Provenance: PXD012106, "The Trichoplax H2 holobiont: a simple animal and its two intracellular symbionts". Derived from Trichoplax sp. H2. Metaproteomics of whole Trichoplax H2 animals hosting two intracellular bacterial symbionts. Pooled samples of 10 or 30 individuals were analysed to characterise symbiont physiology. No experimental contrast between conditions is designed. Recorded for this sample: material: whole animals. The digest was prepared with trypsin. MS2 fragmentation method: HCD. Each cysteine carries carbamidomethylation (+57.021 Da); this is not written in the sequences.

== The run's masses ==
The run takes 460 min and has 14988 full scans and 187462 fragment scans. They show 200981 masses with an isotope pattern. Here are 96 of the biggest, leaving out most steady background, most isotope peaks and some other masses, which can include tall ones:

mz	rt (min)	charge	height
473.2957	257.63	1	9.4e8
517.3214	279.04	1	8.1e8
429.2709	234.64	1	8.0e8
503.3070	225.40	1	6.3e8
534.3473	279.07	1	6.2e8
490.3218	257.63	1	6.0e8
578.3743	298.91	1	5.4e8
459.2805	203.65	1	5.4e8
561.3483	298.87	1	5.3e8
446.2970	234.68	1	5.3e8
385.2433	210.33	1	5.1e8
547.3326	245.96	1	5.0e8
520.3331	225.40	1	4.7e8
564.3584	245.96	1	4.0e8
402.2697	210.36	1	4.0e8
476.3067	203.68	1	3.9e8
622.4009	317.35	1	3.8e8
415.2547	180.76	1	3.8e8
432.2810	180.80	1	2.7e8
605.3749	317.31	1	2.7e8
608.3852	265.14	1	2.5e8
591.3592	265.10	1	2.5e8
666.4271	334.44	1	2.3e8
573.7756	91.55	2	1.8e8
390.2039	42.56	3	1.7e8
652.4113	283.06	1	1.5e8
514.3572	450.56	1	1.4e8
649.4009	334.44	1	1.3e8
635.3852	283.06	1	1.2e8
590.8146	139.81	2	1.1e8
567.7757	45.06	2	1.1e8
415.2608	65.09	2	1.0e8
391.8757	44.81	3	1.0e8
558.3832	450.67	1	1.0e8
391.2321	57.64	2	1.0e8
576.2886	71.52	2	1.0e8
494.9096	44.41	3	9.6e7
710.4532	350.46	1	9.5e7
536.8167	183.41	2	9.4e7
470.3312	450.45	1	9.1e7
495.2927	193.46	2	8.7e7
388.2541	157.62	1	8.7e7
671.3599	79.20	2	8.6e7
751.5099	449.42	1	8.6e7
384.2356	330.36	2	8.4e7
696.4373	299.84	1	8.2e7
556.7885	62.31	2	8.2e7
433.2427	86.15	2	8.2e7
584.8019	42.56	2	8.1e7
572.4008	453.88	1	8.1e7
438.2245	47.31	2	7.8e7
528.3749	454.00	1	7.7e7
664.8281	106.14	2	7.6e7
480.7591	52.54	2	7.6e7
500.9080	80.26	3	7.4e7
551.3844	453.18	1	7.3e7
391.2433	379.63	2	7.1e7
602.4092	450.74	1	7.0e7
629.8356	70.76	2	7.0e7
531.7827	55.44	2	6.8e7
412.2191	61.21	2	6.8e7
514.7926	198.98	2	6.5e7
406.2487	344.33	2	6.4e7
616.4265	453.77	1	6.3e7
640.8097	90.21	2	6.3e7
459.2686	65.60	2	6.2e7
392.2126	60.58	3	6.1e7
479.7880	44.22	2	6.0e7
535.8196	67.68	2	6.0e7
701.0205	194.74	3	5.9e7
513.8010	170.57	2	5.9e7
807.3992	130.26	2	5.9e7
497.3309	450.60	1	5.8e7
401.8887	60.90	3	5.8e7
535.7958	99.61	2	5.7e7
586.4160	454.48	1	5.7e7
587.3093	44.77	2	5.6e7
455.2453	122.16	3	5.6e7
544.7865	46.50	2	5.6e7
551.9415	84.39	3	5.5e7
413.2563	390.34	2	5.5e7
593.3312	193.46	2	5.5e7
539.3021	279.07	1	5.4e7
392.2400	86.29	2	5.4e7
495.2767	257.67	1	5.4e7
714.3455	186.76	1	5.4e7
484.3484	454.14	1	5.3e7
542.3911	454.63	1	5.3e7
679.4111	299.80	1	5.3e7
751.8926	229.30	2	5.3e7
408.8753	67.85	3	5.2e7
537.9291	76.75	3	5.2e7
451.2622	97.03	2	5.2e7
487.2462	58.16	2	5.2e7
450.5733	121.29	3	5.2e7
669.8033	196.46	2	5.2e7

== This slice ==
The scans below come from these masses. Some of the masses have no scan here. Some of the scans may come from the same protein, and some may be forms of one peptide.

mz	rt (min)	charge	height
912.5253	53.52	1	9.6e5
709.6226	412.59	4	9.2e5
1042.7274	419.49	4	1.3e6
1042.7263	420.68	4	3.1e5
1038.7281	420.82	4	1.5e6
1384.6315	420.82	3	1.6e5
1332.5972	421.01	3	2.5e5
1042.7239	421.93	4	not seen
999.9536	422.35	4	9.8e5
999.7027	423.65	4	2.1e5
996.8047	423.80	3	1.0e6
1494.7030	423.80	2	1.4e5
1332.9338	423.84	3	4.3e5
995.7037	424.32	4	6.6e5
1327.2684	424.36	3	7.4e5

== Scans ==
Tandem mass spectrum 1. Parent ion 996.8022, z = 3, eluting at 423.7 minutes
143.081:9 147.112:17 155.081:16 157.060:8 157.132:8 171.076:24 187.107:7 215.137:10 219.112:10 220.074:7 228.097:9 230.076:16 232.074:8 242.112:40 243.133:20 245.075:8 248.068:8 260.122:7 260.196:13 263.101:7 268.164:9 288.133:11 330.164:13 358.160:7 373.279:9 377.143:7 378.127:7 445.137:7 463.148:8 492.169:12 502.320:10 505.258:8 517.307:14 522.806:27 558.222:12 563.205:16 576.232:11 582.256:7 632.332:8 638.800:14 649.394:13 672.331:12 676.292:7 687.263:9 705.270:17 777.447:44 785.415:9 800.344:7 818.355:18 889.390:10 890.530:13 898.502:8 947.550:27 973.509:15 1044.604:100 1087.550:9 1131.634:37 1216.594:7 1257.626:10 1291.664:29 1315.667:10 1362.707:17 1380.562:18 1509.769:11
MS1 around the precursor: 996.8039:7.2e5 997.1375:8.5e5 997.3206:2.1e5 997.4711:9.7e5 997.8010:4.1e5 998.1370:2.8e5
ID: LESMDEIANDFDVFACSPGLGAFELLK
ID confidence: 99%
Protein: FAD dependent oxidoreductase domain-containing protein (TRIADDRAFT_64116, B3S2T6, Trichoplax adhaerens)
Ion assignments: 147.112 (y1); 260.196 (y2); 373.279 (y3); 502.320 (y4); 649.394 (y5); 777.447 (y7); 890.530 (y8); 947.550 (y9); 1044.604 (y10); 522.806 (y10 2+); 1131.634 (y11); 1291.664 (y12); 1362.707 (y13); 1509.769 (y14); 243.133 (b2); 330.164 (b3); 576.232 (b5); 705.270 (b6); 818.355 (b7); 889.390 (b8); 1380.562 (b12); 558.222 (b5-H2O); 687.263 (b6-H2O); 800.344 (b7-H2O); 215.137 (a2); 155.081 (internal PG); 219.112 (internal FA); 220.074 (internal CS-CO); 230.076 (internal ND); 232.074 (internal AC); 242.112 (internal SPG); 245.075 (internal DE); 248.068 (internal CS); 263.101 (internal DF); 268.164 (internal PGL); 358.160 (internal DEI); 377.143 (internal NDF); 378.127 (internal DFD); 463.148 (internal ESMD); 492.169 (internal NDFD)

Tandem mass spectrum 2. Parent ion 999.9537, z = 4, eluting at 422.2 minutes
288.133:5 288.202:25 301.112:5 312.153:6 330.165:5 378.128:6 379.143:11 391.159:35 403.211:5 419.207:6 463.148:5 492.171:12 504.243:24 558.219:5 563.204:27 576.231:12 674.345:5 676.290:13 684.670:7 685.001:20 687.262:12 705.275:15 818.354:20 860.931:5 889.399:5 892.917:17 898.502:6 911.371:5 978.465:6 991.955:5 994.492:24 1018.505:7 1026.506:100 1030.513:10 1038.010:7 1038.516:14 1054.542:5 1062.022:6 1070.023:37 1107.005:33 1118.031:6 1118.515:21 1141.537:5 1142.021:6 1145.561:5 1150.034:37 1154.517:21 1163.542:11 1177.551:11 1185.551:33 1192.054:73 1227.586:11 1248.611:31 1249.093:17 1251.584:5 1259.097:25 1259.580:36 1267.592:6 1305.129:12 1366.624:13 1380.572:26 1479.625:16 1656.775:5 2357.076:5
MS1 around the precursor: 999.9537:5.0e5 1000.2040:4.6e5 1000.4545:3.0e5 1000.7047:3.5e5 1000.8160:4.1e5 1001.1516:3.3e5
ID: LESMDEIANDFDVFACSPGLGAFELLKDETM[Oxidation]MPMR as its M+1 isotope
ID confidence: 35%
Next best: LESMDEIANDFDVFACSPGLGAFELLKDETMM[Oxidation]PMR as its M+1 isotope (35%); LESMDEIANDFDVFACSPGLGAFELLKDETMMPM[Oxidation]R as its M+1 isotope (30%)
Too few site-determining ions to place the modification firmly.
Protein: FAD dependent oxidoreductase domain-containing protein (TRIADDRAFT_64116, B3S2T6, Trichoplax adhaerens)
Ion assignments under the best match: 403.211 (y3); 911.371 (y7); 1154.517 (y9); 1267.592 (y10); 1656.775 (y13); 892.917 (y15 2+); 1026.506 (y18 2+); 684.670 (y18 3+); 1070.023 (y19 2+); 1150.034 (y20 2+); 1185.551 (y21 2+); 1259.097 (y22 2+); 330.165 (b3); 576.231 (b5); 705.275 (b6); 818.354 (b7); 889.399 (b8); 1380.572 (b12); 1479.625 (b13); 1118.031 (y20-CH4SO 2+); 1141.537 (y20-NH3 2+); 312.153 (b3-H2O); 558.219 (b5-H2O); 687.262 (b6-H2O); 301.112 (internal AND); 378.128 (internal DFD); 379.143 (internal FAC); 463.148 (internal ESMD); 492.171 (internal NDFD); 685.001 (y18 3+ 13C)

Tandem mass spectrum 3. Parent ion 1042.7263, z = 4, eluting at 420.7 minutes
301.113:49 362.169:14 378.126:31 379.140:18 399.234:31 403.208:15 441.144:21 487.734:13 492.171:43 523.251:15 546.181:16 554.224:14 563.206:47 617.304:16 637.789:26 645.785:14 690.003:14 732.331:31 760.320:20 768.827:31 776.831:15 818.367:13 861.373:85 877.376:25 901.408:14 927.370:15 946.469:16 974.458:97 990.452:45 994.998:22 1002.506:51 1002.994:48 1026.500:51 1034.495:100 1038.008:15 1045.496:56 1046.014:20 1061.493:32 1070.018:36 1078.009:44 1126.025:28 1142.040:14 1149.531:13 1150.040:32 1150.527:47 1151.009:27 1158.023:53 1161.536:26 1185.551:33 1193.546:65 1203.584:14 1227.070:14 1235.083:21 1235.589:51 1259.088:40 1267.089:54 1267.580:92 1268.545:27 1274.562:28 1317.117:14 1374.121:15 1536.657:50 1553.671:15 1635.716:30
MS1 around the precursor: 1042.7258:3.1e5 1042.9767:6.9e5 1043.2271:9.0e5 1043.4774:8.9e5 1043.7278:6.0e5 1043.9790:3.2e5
ID: RLESMDEIANDFDVFACSPGLGAFELLKDETM[Oxidation]M[Oxidation]PMR
ID confidence: 80%
Next best: RLESMDEIANDFDVFACSPGLGAFELLKDETM[Oxidation]MPM[Oxidation]R (5%)
Too few site-determining ions to place the modification firmly.
Protein: FAD dependent oxidoreductase domain-containing protein (TRIADDRAFT_64116, B3S2T6, Trichoplax adhaerens)
Ion assignments under the best match: 403.208 (y3); 927.370 (y7); 1034.495 (y18 2+); 690.003 (y18 3+); 1078.009 (y19 2+); 1158.023 (y20 2+); 1193.546 (y21 2+); 1267.089 (y22 2+); 1374.121 (y24 2+); 399.234 (b3); 617.304 (b5); 732.331 (b6); 861.373 (b7); 974.458 (b8); 487.734 (b8 2+); 1045.496 (b9); 523.251 (b9 2+); 1274.562 (b11); 637.789 (b11 2+); 1536.657 (b13); 768.827 (b13 2+); 1635.716 (b14); 818.367 (b14 2+); 1046.014 (y19-CH4SO 2+); 1126.025 (y20-CH4SO 2+); 1235.083 (y22-CH4SO 2+); 1553.671 (y27-NH3 2+); 760.320 (b13-NH3 2+); 301.113 (internal AND); 362.169 (internal FDV); 378.126 (internal DFD); 379.140 (internal FAC); 492.171 (internal NDFD); 1235.589 (y22-CH4SO 2+ 13C); 1267.580 (y22 2+ 13C)

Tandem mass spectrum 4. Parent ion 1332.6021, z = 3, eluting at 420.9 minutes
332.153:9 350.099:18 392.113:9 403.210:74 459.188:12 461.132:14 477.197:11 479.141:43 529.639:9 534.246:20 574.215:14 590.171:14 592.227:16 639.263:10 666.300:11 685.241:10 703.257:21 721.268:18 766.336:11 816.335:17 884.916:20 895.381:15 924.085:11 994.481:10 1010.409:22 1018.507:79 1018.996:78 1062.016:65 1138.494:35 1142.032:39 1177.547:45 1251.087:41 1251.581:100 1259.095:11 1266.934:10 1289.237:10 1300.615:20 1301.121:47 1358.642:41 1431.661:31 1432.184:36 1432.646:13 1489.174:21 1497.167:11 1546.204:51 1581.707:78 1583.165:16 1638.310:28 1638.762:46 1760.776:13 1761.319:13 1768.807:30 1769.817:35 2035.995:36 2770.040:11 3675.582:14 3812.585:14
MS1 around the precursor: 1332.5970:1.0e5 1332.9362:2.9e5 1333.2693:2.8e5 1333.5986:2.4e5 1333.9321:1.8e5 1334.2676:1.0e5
ID: LESM[Oxidation]DEIANDFDVFACSPGLGAFELLKDETMMPMR
ID confidence: 95%
Protein: FAD dependent oxidoreductase domain-containing protein (TRIADDRAFT_64116, B3S2T6, Trichoplax adhaerens)
Ion assignments: 403.210 (y3); 534.246 (y4); 766.336 (y6); 895.381 (y7); 1010.409 (y8); 1138.494 (y9); 1251.581 (y10); 1768.807 (y15); 884.916 (y15 2+); 2035.995 (y18); 1018.507 (y18 2+); 1062.016 (y19 2+); 1142.032 (y20 2+); 1177.547 (y21 2+); 1251.087 (y22 2+); 1300.615 (y23 2+); 1431.661 (y25 2+); 1489.174 (y26 2+); 1546.204 (y27 2+); 1581.707 (y28 2+); 477.197 (b4); 592.227 (b5); 721.268 (b6); 459.188 (b4-H2O); 574.215 (b5-H2O); 703.257 (b6-H2O); 816.335 (b7-H2O); 350.099 (internal SM[Oxidation]D); 392.113 (internal M[Oxidation]DE); 479.141 (internal ESM[Oxidation]D); 1301.121 (y23 2+ 13C); 1769.817 (y15 13C)

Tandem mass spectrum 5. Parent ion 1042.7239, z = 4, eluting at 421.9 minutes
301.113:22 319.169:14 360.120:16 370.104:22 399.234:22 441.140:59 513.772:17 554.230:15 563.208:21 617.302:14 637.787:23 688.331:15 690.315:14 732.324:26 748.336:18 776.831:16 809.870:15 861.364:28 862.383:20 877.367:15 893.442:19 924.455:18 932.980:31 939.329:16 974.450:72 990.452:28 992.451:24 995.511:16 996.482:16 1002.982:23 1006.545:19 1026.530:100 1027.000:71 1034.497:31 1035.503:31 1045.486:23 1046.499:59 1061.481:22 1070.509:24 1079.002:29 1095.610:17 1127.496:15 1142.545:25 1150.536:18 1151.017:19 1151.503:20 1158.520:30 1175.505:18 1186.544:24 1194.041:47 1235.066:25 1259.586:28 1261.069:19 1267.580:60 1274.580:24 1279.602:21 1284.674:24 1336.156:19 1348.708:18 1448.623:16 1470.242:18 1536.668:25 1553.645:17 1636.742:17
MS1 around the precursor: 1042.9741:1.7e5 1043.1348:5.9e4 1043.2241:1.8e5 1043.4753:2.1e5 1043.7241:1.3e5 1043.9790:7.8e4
ID: RLESMDEIANDFDVFACSPGLGAFELLKDETM[Oxidation]M[Oxidation]PMR
ID confidence: 35%
Next best: RLESMDEIANDFDVFACSPGLGAFELLKDETM[Oxidation]MPM[Oxidation]R (25%); RLESMDEIANDFDVFACSPGLGAFELLKDETMM[Oxidation]PM[Oxidation]R (20%)
Too few site-determining ions to place the modification firmly.
Protein: FAD dependent oxidoreductase domain-containing protein (TRIADDRAFT_64116, B3S2T6, Trichoplax adhaerens), if the peptide is right
Ion assignments under the best match: 1034.497 (y18 2+); 399.234 (b3); 617.302 (b5); 732.324 (b6); 861.364 (b7); 974.450 (b8); 1045.486 (b9); 1274.580 (b11); 637.787 (b11 2+); 1536.668 (b13); 690.315 (y11-NH3 2+); 809.870 (b14-NH3 2+); 1175.505 (b21-H2O 2+); 301.113 (internal AND)

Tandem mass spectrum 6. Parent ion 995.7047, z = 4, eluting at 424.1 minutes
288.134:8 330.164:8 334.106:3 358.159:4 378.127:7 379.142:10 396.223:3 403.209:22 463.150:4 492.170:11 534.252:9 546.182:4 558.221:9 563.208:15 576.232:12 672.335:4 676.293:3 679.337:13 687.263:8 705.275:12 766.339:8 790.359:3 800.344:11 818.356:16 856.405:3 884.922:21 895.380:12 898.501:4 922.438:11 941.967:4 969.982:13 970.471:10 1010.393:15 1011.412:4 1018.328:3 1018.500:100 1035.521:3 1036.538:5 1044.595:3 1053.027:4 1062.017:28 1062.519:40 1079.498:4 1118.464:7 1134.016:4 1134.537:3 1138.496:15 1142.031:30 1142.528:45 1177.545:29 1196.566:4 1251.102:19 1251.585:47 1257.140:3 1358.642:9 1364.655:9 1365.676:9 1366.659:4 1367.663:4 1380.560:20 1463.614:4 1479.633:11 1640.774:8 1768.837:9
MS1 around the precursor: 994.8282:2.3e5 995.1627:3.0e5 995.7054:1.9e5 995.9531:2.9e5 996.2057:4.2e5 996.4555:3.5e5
Against scan 4, this peptide measures about 15.99 Da lighter. Shared peaks include scan 4's y9, y10, y15, y15 2+, y18 2+, y19 2+, y20 2+ and y21 2+. Moved by the same mass: that scan's b5 to 576.232, b6 to 705.275.
ID: LESMDEIANDFDVFACSPGLGAFELLKDETMMPMR
ID confidence: 99%
Protein: FAD dependent oxidoreductase domain-containing protein (TRIADDRAFT_64116, B3S2T6, Trichoplax adhaerens)
Ion assignments: 403.209 (y3); 534.252 (y4); 766.339 (y6); 895.380 (y7); 1138.496 (y9); 1251.585 (y10); 1364.655 (y11); 1640.774 (y13); 856.405 (y14 2+); 1768.837 (y15); 884.922 (y15 2+); 969.982 (y17 2+); 1018.500 (y18 2+); 679.337 (y18 3+); 1062.017 (y19 2+); 1142.031 (y20 2+); 1177.545 (y21 2+); 330.164 (b3); 576.232 (b5); 705.275 (b6); 818.356 (b7); 1118.464 (b10); 1380.560 (b12); 1479.633 (b13); 558.221 (b5-H2O); 687.263 (b6-H2O); 800.344 (b7-H2O); 790.359 (a7); 334.106 (internal SMD); 358.159 (internal DEI); 378.127 (internal DFD); 379.142 (internal FAC); 396.223 (internal PGLGA); 463.150 (internal ESMD); 492.170 (internal NDFD); 1062.519 (y19 2+ 13C); 1142.528 (y20 2+ 13C)

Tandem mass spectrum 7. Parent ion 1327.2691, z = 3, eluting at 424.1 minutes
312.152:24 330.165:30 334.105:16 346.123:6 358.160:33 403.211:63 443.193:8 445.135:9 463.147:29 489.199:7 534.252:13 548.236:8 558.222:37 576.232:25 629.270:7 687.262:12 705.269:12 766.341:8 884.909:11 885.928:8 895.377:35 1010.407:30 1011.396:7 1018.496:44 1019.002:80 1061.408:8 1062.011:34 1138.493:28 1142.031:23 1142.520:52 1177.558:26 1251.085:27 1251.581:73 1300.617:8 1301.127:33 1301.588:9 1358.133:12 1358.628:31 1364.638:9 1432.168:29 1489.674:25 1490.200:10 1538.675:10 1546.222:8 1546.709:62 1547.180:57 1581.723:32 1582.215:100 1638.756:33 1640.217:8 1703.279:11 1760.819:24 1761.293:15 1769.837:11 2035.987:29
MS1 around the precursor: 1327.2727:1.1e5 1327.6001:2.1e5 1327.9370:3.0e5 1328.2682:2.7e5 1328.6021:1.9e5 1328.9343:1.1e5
Same neutral mass as scan 6, at another charge and at about the same time. The peaks in common include scan 6's y7, y9, y10, y15 2+, y18 2+, y19 2+, y20 2+ and y21 2+.
ID: LESMDEIANDFDVFACSPGLGAFELLKDETMMPMR
ID confidence: 98%
Protein: FAD dependent oxidoreductase domain-containing protein (TRIADDRAFT_64116, B3S2T6, Trichoplax adhaerens)
Ion assignments: 403.211 (y3); 534.252 (y4); 766.341 (y6); 895.377 (y7); 1010.407 (y8); 1138.493 (y9); 1251.581 (y10); 884.909 (y15 2+); 2035.987 (y18); 1018.496 (y18 2+); 1062.011 (y19 2+); 1142.031 (y20 2+); 1177.558 (y21 2+); 1251.085 (y22 2+); 1300.617 (y23 2+); 1358.133 (y24 2+); 1546.222 (y27 2+); 1581.723 (y28 2+); 330.165 (b3); 576.232 (b5); 705.269 (b6); 312.152 (b3-H2O); 443.193 (b4-H2O); 558.222 (b5-H2O); 687.262 (b6-H2O); 548.236 (a5); 334.105 (internal SMD); 346.123 (internal DET); 358.160 (internal DEI); 463.147 (internal ESMD); 489.199 (internal MDEI); 1019.002 (y18 2+ 13C); 1358.628 (y24 2+ 13C); 1582.215 (y28 2+ 13C)

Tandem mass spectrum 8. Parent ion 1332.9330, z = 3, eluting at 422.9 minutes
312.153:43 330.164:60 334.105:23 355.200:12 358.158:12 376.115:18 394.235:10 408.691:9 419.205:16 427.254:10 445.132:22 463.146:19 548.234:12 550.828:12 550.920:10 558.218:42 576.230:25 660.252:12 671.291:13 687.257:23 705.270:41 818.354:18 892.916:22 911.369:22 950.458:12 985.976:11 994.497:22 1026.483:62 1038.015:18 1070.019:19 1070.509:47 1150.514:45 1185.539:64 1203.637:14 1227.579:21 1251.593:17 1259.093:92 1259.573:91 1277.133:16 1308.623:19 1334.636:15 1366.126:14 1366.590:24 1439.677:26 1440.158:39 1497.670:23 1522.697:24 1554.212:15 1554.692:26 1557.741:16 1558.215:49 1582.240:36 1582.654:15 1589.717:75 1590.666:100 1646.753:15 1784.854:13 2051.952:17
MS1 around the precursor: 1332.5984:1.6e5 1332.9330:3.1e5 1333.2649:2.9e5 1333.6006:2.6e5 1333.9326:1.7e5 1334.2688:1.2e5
ID: LESMDEIANDFDVFACSPGLGAFELLKDETMMPM[Oxidation]R as its M+1 isotope
ID confidence: 75%
Next best: LESMDEIAN[Deamidated]DFDVFACSPGLGAFELLKDETMMPM[Oxidation]R (5%)
Deamidation and a 13C precursor both add about 1 Da.
Protein: FAD dependent oxidoreductase domain-containing protein (TRIADDRAFT_64116, B3S2T6, Trichoplax adhaerens)
Ion assignments under the best match: 419.205 (y3); 911.369 (y7); 1784.854 (y15); 892.916 (y15 2+); 2051.952 (y18); 1026.483 (y18 2+); 1070.019 (y19 2+); 1185.539 (y21 2+); 1259.093 (y22 2+); 1308.623 (y23 2+); 1366.126 (y24 2+); 1439.677 (y25 2+); 1554.212 (y27 2+); 1589.717 (y28 2+); 330.164 (b3); 576.230 (b5); 705.270 (b6); 818.354 (b7); 994.497 (y18-CH4SO 2+); 1038.015 (y19-CH4SO 2+); 312.153 (b3-H2O); 558.218 (b5-H2O); 687.257 (b6-H2O); 548.234 (a5); 334.105 (internal SMD); 358.158 (internal DEI); 376.115 (internal MDE); 463.146 (internal ESMD)

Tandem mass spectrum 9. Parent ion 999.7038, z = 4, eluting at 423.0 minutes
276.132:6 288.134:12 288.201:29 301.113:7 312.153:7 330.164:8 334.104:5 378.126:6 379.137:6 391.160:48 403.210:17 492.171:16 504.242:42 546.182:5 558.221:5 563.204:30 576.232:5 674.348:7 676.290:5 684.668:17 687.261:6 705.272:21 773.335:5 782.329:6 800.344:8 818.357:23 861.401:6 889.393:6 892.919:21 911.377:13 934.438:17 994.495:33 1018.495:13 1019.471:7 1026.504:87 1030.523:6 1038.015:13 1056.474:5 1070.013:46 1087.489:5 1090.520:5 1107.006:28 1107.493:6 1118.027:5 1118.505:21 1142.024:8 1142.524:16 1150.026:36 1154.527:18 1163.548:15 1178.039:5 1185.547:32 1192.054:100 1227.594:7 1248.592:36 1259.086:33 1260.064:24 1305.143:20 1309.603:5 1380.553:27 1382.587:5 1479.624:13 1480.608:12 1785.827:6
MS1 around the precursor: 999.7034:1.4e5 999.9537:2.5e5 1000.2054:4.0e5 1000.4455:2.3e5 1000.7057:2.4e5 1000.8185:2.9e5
ID: LESMDEIANDFDVFACSPGLGAFELLKDETM[Oxidation]MPMR
ID confidence: 45%
Next best: LESMDEIANDFDVFACSPGLGAFELLKDETMM[Oxidation]PMR (45%)
Too few site-determining ions to place the modification firmly.
Protein: FAD dependent oxidoreductase domain-containing protein (TRIADDRAFT_64116, B3S2T6, Trichoplax adhaerens)
Ion assignments under the best match: 403.210 (y3); 782.329 (y6); 911.377 (y7); 892.919 (y15 2+); 1026.504 (y18 2+); 684.668 (y18 3+); 1070.013 (y19 2+); 1150.026 (y20 2+); 1185.547 (y21 2+); 1259.086 (y22 2+); 330.164 (b3); 576.232 (b5); 705.272 (b6); 818.357 (b7); 889.393 (b8); 1380.553 (b12); 1479.624 (b13); 994.495 (y18-CH4SO 2+); 1038.015 (y19-CH4SO 2+); 1118.027 (y20-CH4SO 2+); 312.153 (b3-H2O); 558.221 (b5-H2O); 687.261 (b6-H2O); 800.344 (b7-H2O); 861.401 (a8); 276.132 (internal GAF); 301.113 (internal AND); 334.104 (internal SMD); 378.126 (internal DFD); 492.171 (internal NDFD)

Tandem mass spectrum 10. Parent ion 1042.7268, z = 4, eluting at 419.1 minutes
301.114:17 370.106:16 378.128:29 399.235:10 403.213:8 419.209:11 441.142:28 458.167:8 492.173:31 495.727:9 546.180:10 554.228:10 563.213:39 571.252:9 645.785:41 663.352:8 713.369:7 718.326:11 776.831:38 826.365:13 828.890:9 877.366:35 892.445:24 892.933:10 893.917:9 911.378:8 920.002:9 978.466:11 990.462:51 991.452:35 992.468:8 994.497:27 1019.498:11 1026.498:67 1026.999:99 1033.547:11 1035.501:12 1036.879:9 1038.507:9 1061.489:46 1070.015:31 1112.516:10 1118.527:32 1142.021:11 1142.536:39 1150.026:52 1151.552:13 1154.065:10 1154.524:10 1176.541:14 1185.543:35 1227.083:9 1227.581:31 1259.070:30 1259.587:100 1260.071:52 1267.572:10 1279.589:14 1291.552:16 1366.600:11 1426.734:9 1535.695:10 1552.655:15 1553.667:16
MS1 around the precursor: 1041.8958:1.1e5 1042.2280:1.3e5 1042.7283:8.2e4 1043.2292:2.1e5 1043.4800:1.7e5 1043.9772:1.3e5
ID: RLESM[Oxidation]DEIANDFDVFACSPGLGAFELLKDETM[Oxidation]MPMR
ID confidence: 40%
Next best: RLESM[Oxidation]DEIANDFDVFACSPGLGAFELLKDETMM[Oxidation]PMR (35%); RLESM[Oxidation]DEIANDFDVFACSPGLGAFELLKDETMMPM[Oxidation]R (15%)
Too few site-determining ions to place the modification firmly.
Protein: FAD dependent oxidoreductase domain-containing protein (TRIADDRAFT_64116, B3S2T6, Trichoplax adhaerens)
Ion assignments under the best match: 403.213 (y3); 911.378 (y7); 1267.572 (y10); 828.890 (y13 2+); 892.933 (y15 2+); 1026.498 (y18 2+); 1070.015 (y19 2+); 1150.026 (y20 2+); 1185.543 (y21 2+); 1259.070 (y22 2+); 399.235 (b3); 877.366 (b7); 990.462 (b8); 495.727 (b8 2+); 1061.489 (b9); 645.785 (b11 2+); 1552.655 (b13); 776.831 (b13 2+); 826.365 (b14 2+); 994.497 (y18-CH4SO 2+); 1176.541 (y21-H2O 2+); 1227.083 (y22-CH4SO 2+); 301.114 (internal AND); 378.128 (internal DFD); 492.173 (internal NDFD); 1026.999 (y18 2+ 13C); 1553.667 (b13 13C)

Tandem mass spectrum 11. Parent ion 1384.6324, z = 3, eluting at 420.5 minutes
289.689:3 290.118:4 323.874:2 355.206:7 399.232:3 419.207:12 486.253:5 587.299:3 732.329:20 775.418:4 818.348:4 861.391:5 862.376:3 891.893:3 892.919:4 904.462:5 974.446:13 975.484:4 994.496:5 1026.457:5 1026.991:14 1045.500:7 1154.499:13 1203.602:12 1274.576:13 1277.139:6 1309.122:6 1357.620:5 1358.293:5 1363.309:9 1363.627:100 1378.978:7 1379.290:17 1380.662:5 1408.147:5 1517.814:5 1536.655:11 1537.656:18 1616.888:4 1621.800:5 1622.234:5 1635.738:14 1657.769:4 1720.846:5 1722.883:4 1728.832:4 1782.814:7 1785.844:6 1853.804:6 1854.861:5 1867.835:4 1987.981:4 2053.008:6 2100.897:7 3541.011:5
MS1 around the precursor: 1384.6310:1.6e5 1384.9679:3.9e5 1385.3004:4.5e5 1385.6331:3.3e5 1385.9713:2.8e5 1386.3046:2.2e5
ID: RLESMDEIANDFDVFACSPGLGAFELLKDETMMPM[Oxidation]R
ID confidence: 85%
Protein: FAD dependent oxidoreductase domain-containing protein (TRIADDRAFT_64116, B3S2T6, Trichoplax adhaerens)
Ion assignments: 419.207 (y3); 1154.499 (y9); 1380.662 (y11); 892.919 (y15 2+); 399.232 (b3); 732.329 (b6); 861.391 (b7); 974.446 (b8); 1045.500 (b9); 1274.576 (b11); 1536.655 (b13); 1635.738 (b14); 1782.814 (b15); 891.893 (b15 2+); 1853.804 (b16); 2100.897 (b18); 355.206 (y3-CH4SO); 1363.627 (y11-NH3); 1720.846 (y15-CH4SO); 1987.981 (y18-CH4SO); 1357.620 (y24-NH3 2+); 1378.978 (precursor-NH3 3+); 486.253 (internal LKDE); 1537.656 (b13 13C)

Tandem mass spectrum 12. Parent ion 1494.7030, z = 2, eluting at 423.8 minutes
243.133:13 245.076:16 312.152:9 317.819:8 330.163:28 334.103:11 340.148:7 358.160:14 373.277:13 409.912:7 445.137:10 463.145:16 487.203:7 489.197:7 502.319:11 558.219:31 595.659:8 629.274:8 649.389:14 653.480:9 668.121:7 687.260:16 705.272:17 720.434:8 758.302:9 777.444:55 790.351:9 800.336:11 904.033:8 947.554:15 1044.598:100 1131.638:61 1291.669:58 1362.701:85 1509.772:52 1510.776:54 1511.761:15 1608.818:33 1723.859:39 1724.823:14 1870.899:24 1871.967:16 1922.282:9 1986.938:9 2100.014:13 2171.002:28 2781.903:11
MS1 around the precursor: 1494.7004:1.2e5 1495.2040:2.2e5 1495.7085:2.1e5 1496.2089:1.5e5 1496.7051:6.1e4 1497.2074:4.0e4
Same neutral mass as scan 1, at another charge and at about the same time. The peaks in common include scan 1's y5, y7, y9, y10, y11, y12, y13 and y14.
ID: LESMDEIANDFDVFACSPGLGAFELLK
ID confidence: 99%
Protein: FAD dependent oxidoreductase domain-containing protein (TRIADDRAFT_64116, B3S2T6, Trichoplax adhaerens)
Ion assignments: 373.277 (y3); 502.319 (y4); 649.389 (y5); 720.434 (y6); 777.444 (y7); 947.554 (y9); 1044.598 (y10); 1131.638 (y11); 1291.669 (y12); 1362.701 (y13); 1509.772 (y14); 1608.818 (y15); 1723.859 (y16); 1870.899 (y17); 2100.014 (y19); 2171.002 (y20); 243.133 (b2); 330.163 (b3); 705.272 (b6); 312.152 (b3-H2O); 558.219 (b5-H2O); 687.260 (b6-H2O); 800.336 (b7-H2O); 245.076 (internal DE); 334.103 (internal SMD); 340.148 (internal DEI-H2O); 358.160 (internal DEI); 463.145 (internal ESMD); 489.197 (internal MDEI); 1510.776 (y14 13C)

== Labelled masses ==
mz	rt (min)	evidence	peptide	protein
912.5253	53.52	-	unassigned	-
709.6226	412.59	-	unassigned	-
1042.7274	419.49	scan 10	RLESM[Oxidation]DEIANDFDVFACSPGLGAFELLKDETM[Oxidation]MPMR (site uncertain)	FAD dependent oxidoreductase domain-containing protein (B3S2T6)
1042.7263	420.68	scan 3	RLESMDEIANDFDVFACSPGLGAFELLKDETM[Oxidation]M[Oxidation]PMR (site uncertain)	FAD dependent oxidoreductase domain-containing protein (B3S2T6)
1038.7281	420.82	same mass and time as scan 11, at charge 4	RLESMDEIANDFDVFACSPGLGAFELLKDETMMPM[Oxidation]R	FAD dependent oxidoreductase domain-containing protein (B3S2T6)
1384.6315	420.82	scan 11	RLESMDEIANDFDVFACSPGLGAFELLKDETMMPM[Oxidation]R	FAD dependent oxidoreductase domain-containing protein (B3S2T6)
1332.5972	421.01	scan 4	LESM[Oxidation]DEIANDFDVFACSPGLGAFELLKDETMMPMR	FAD dependent oxidoreductase domain-containing protein (B3S2T6)
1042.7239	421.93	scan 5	RLESMDEIANDFDVFACSPGLGAFELLKDETM[Oxidation]M[Oxidation]PMR (only a guess)	FAD dependent oxidoreductase domain-containing protein (B3S2T6), if the peptide is right
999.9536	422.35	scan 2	LESMDEIANDFDVFACSPGLGAFELLKDETM[Oxidation]MPMR as its M+1 isotope (site uncertain)	FAD dependent oxidoreductase domain-containing protein (B3S2T6)
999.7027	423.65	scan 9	LESMDEIANDFDVFACSPGLGAFELLKDETM[Oxidation]MPMR (site uncertain)	FAD dependent oxidoreductase domain-containing protein (B3S2T6)
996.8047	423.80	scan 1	LESMDEIANDFDVFACSPGLGAFELLK	FAD dependent oxidoreductase domain-containing protein (B3S2T6)
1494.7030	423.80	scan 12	LESMDEIANDFDVFACSPGLGAFELLK	FAD dependent oxidoreductase domain-containing protein (B3S2T6)
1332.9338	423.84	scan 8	LESMDEIANDFDVFACSPGLGAFELLKDETMMPM[Oxidation]R as its M+1 isotope (uncertain)	FAD dependent oxidoreductase domain-containing protein (B3S2T6)
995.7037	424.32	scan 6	LESMDEIANDFDVFACSPGLGAFELLKDETMMPMR	FAD dependent oxidoreductase domain-containing protein (B3S2T6)
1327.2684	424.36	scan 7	LESMDEIANDFDVFACSPGLGAFELLKDETMMPMR	FAD dependent oxidoreductase domain-containing protein (B3S2T6)

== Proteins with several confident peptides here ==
- Scans 1, 2, 3, 4, 6, 7, 8, 9, 10, 11 and 12: 3 peptides of FAD dependent oxidoreductase domain-containing protein (TRIADDRAFT_64116, B3S2T6, Trichoplax adhaerens). These scans cover residues 193-228 of its 370 residues. Scan 5 may belong here too.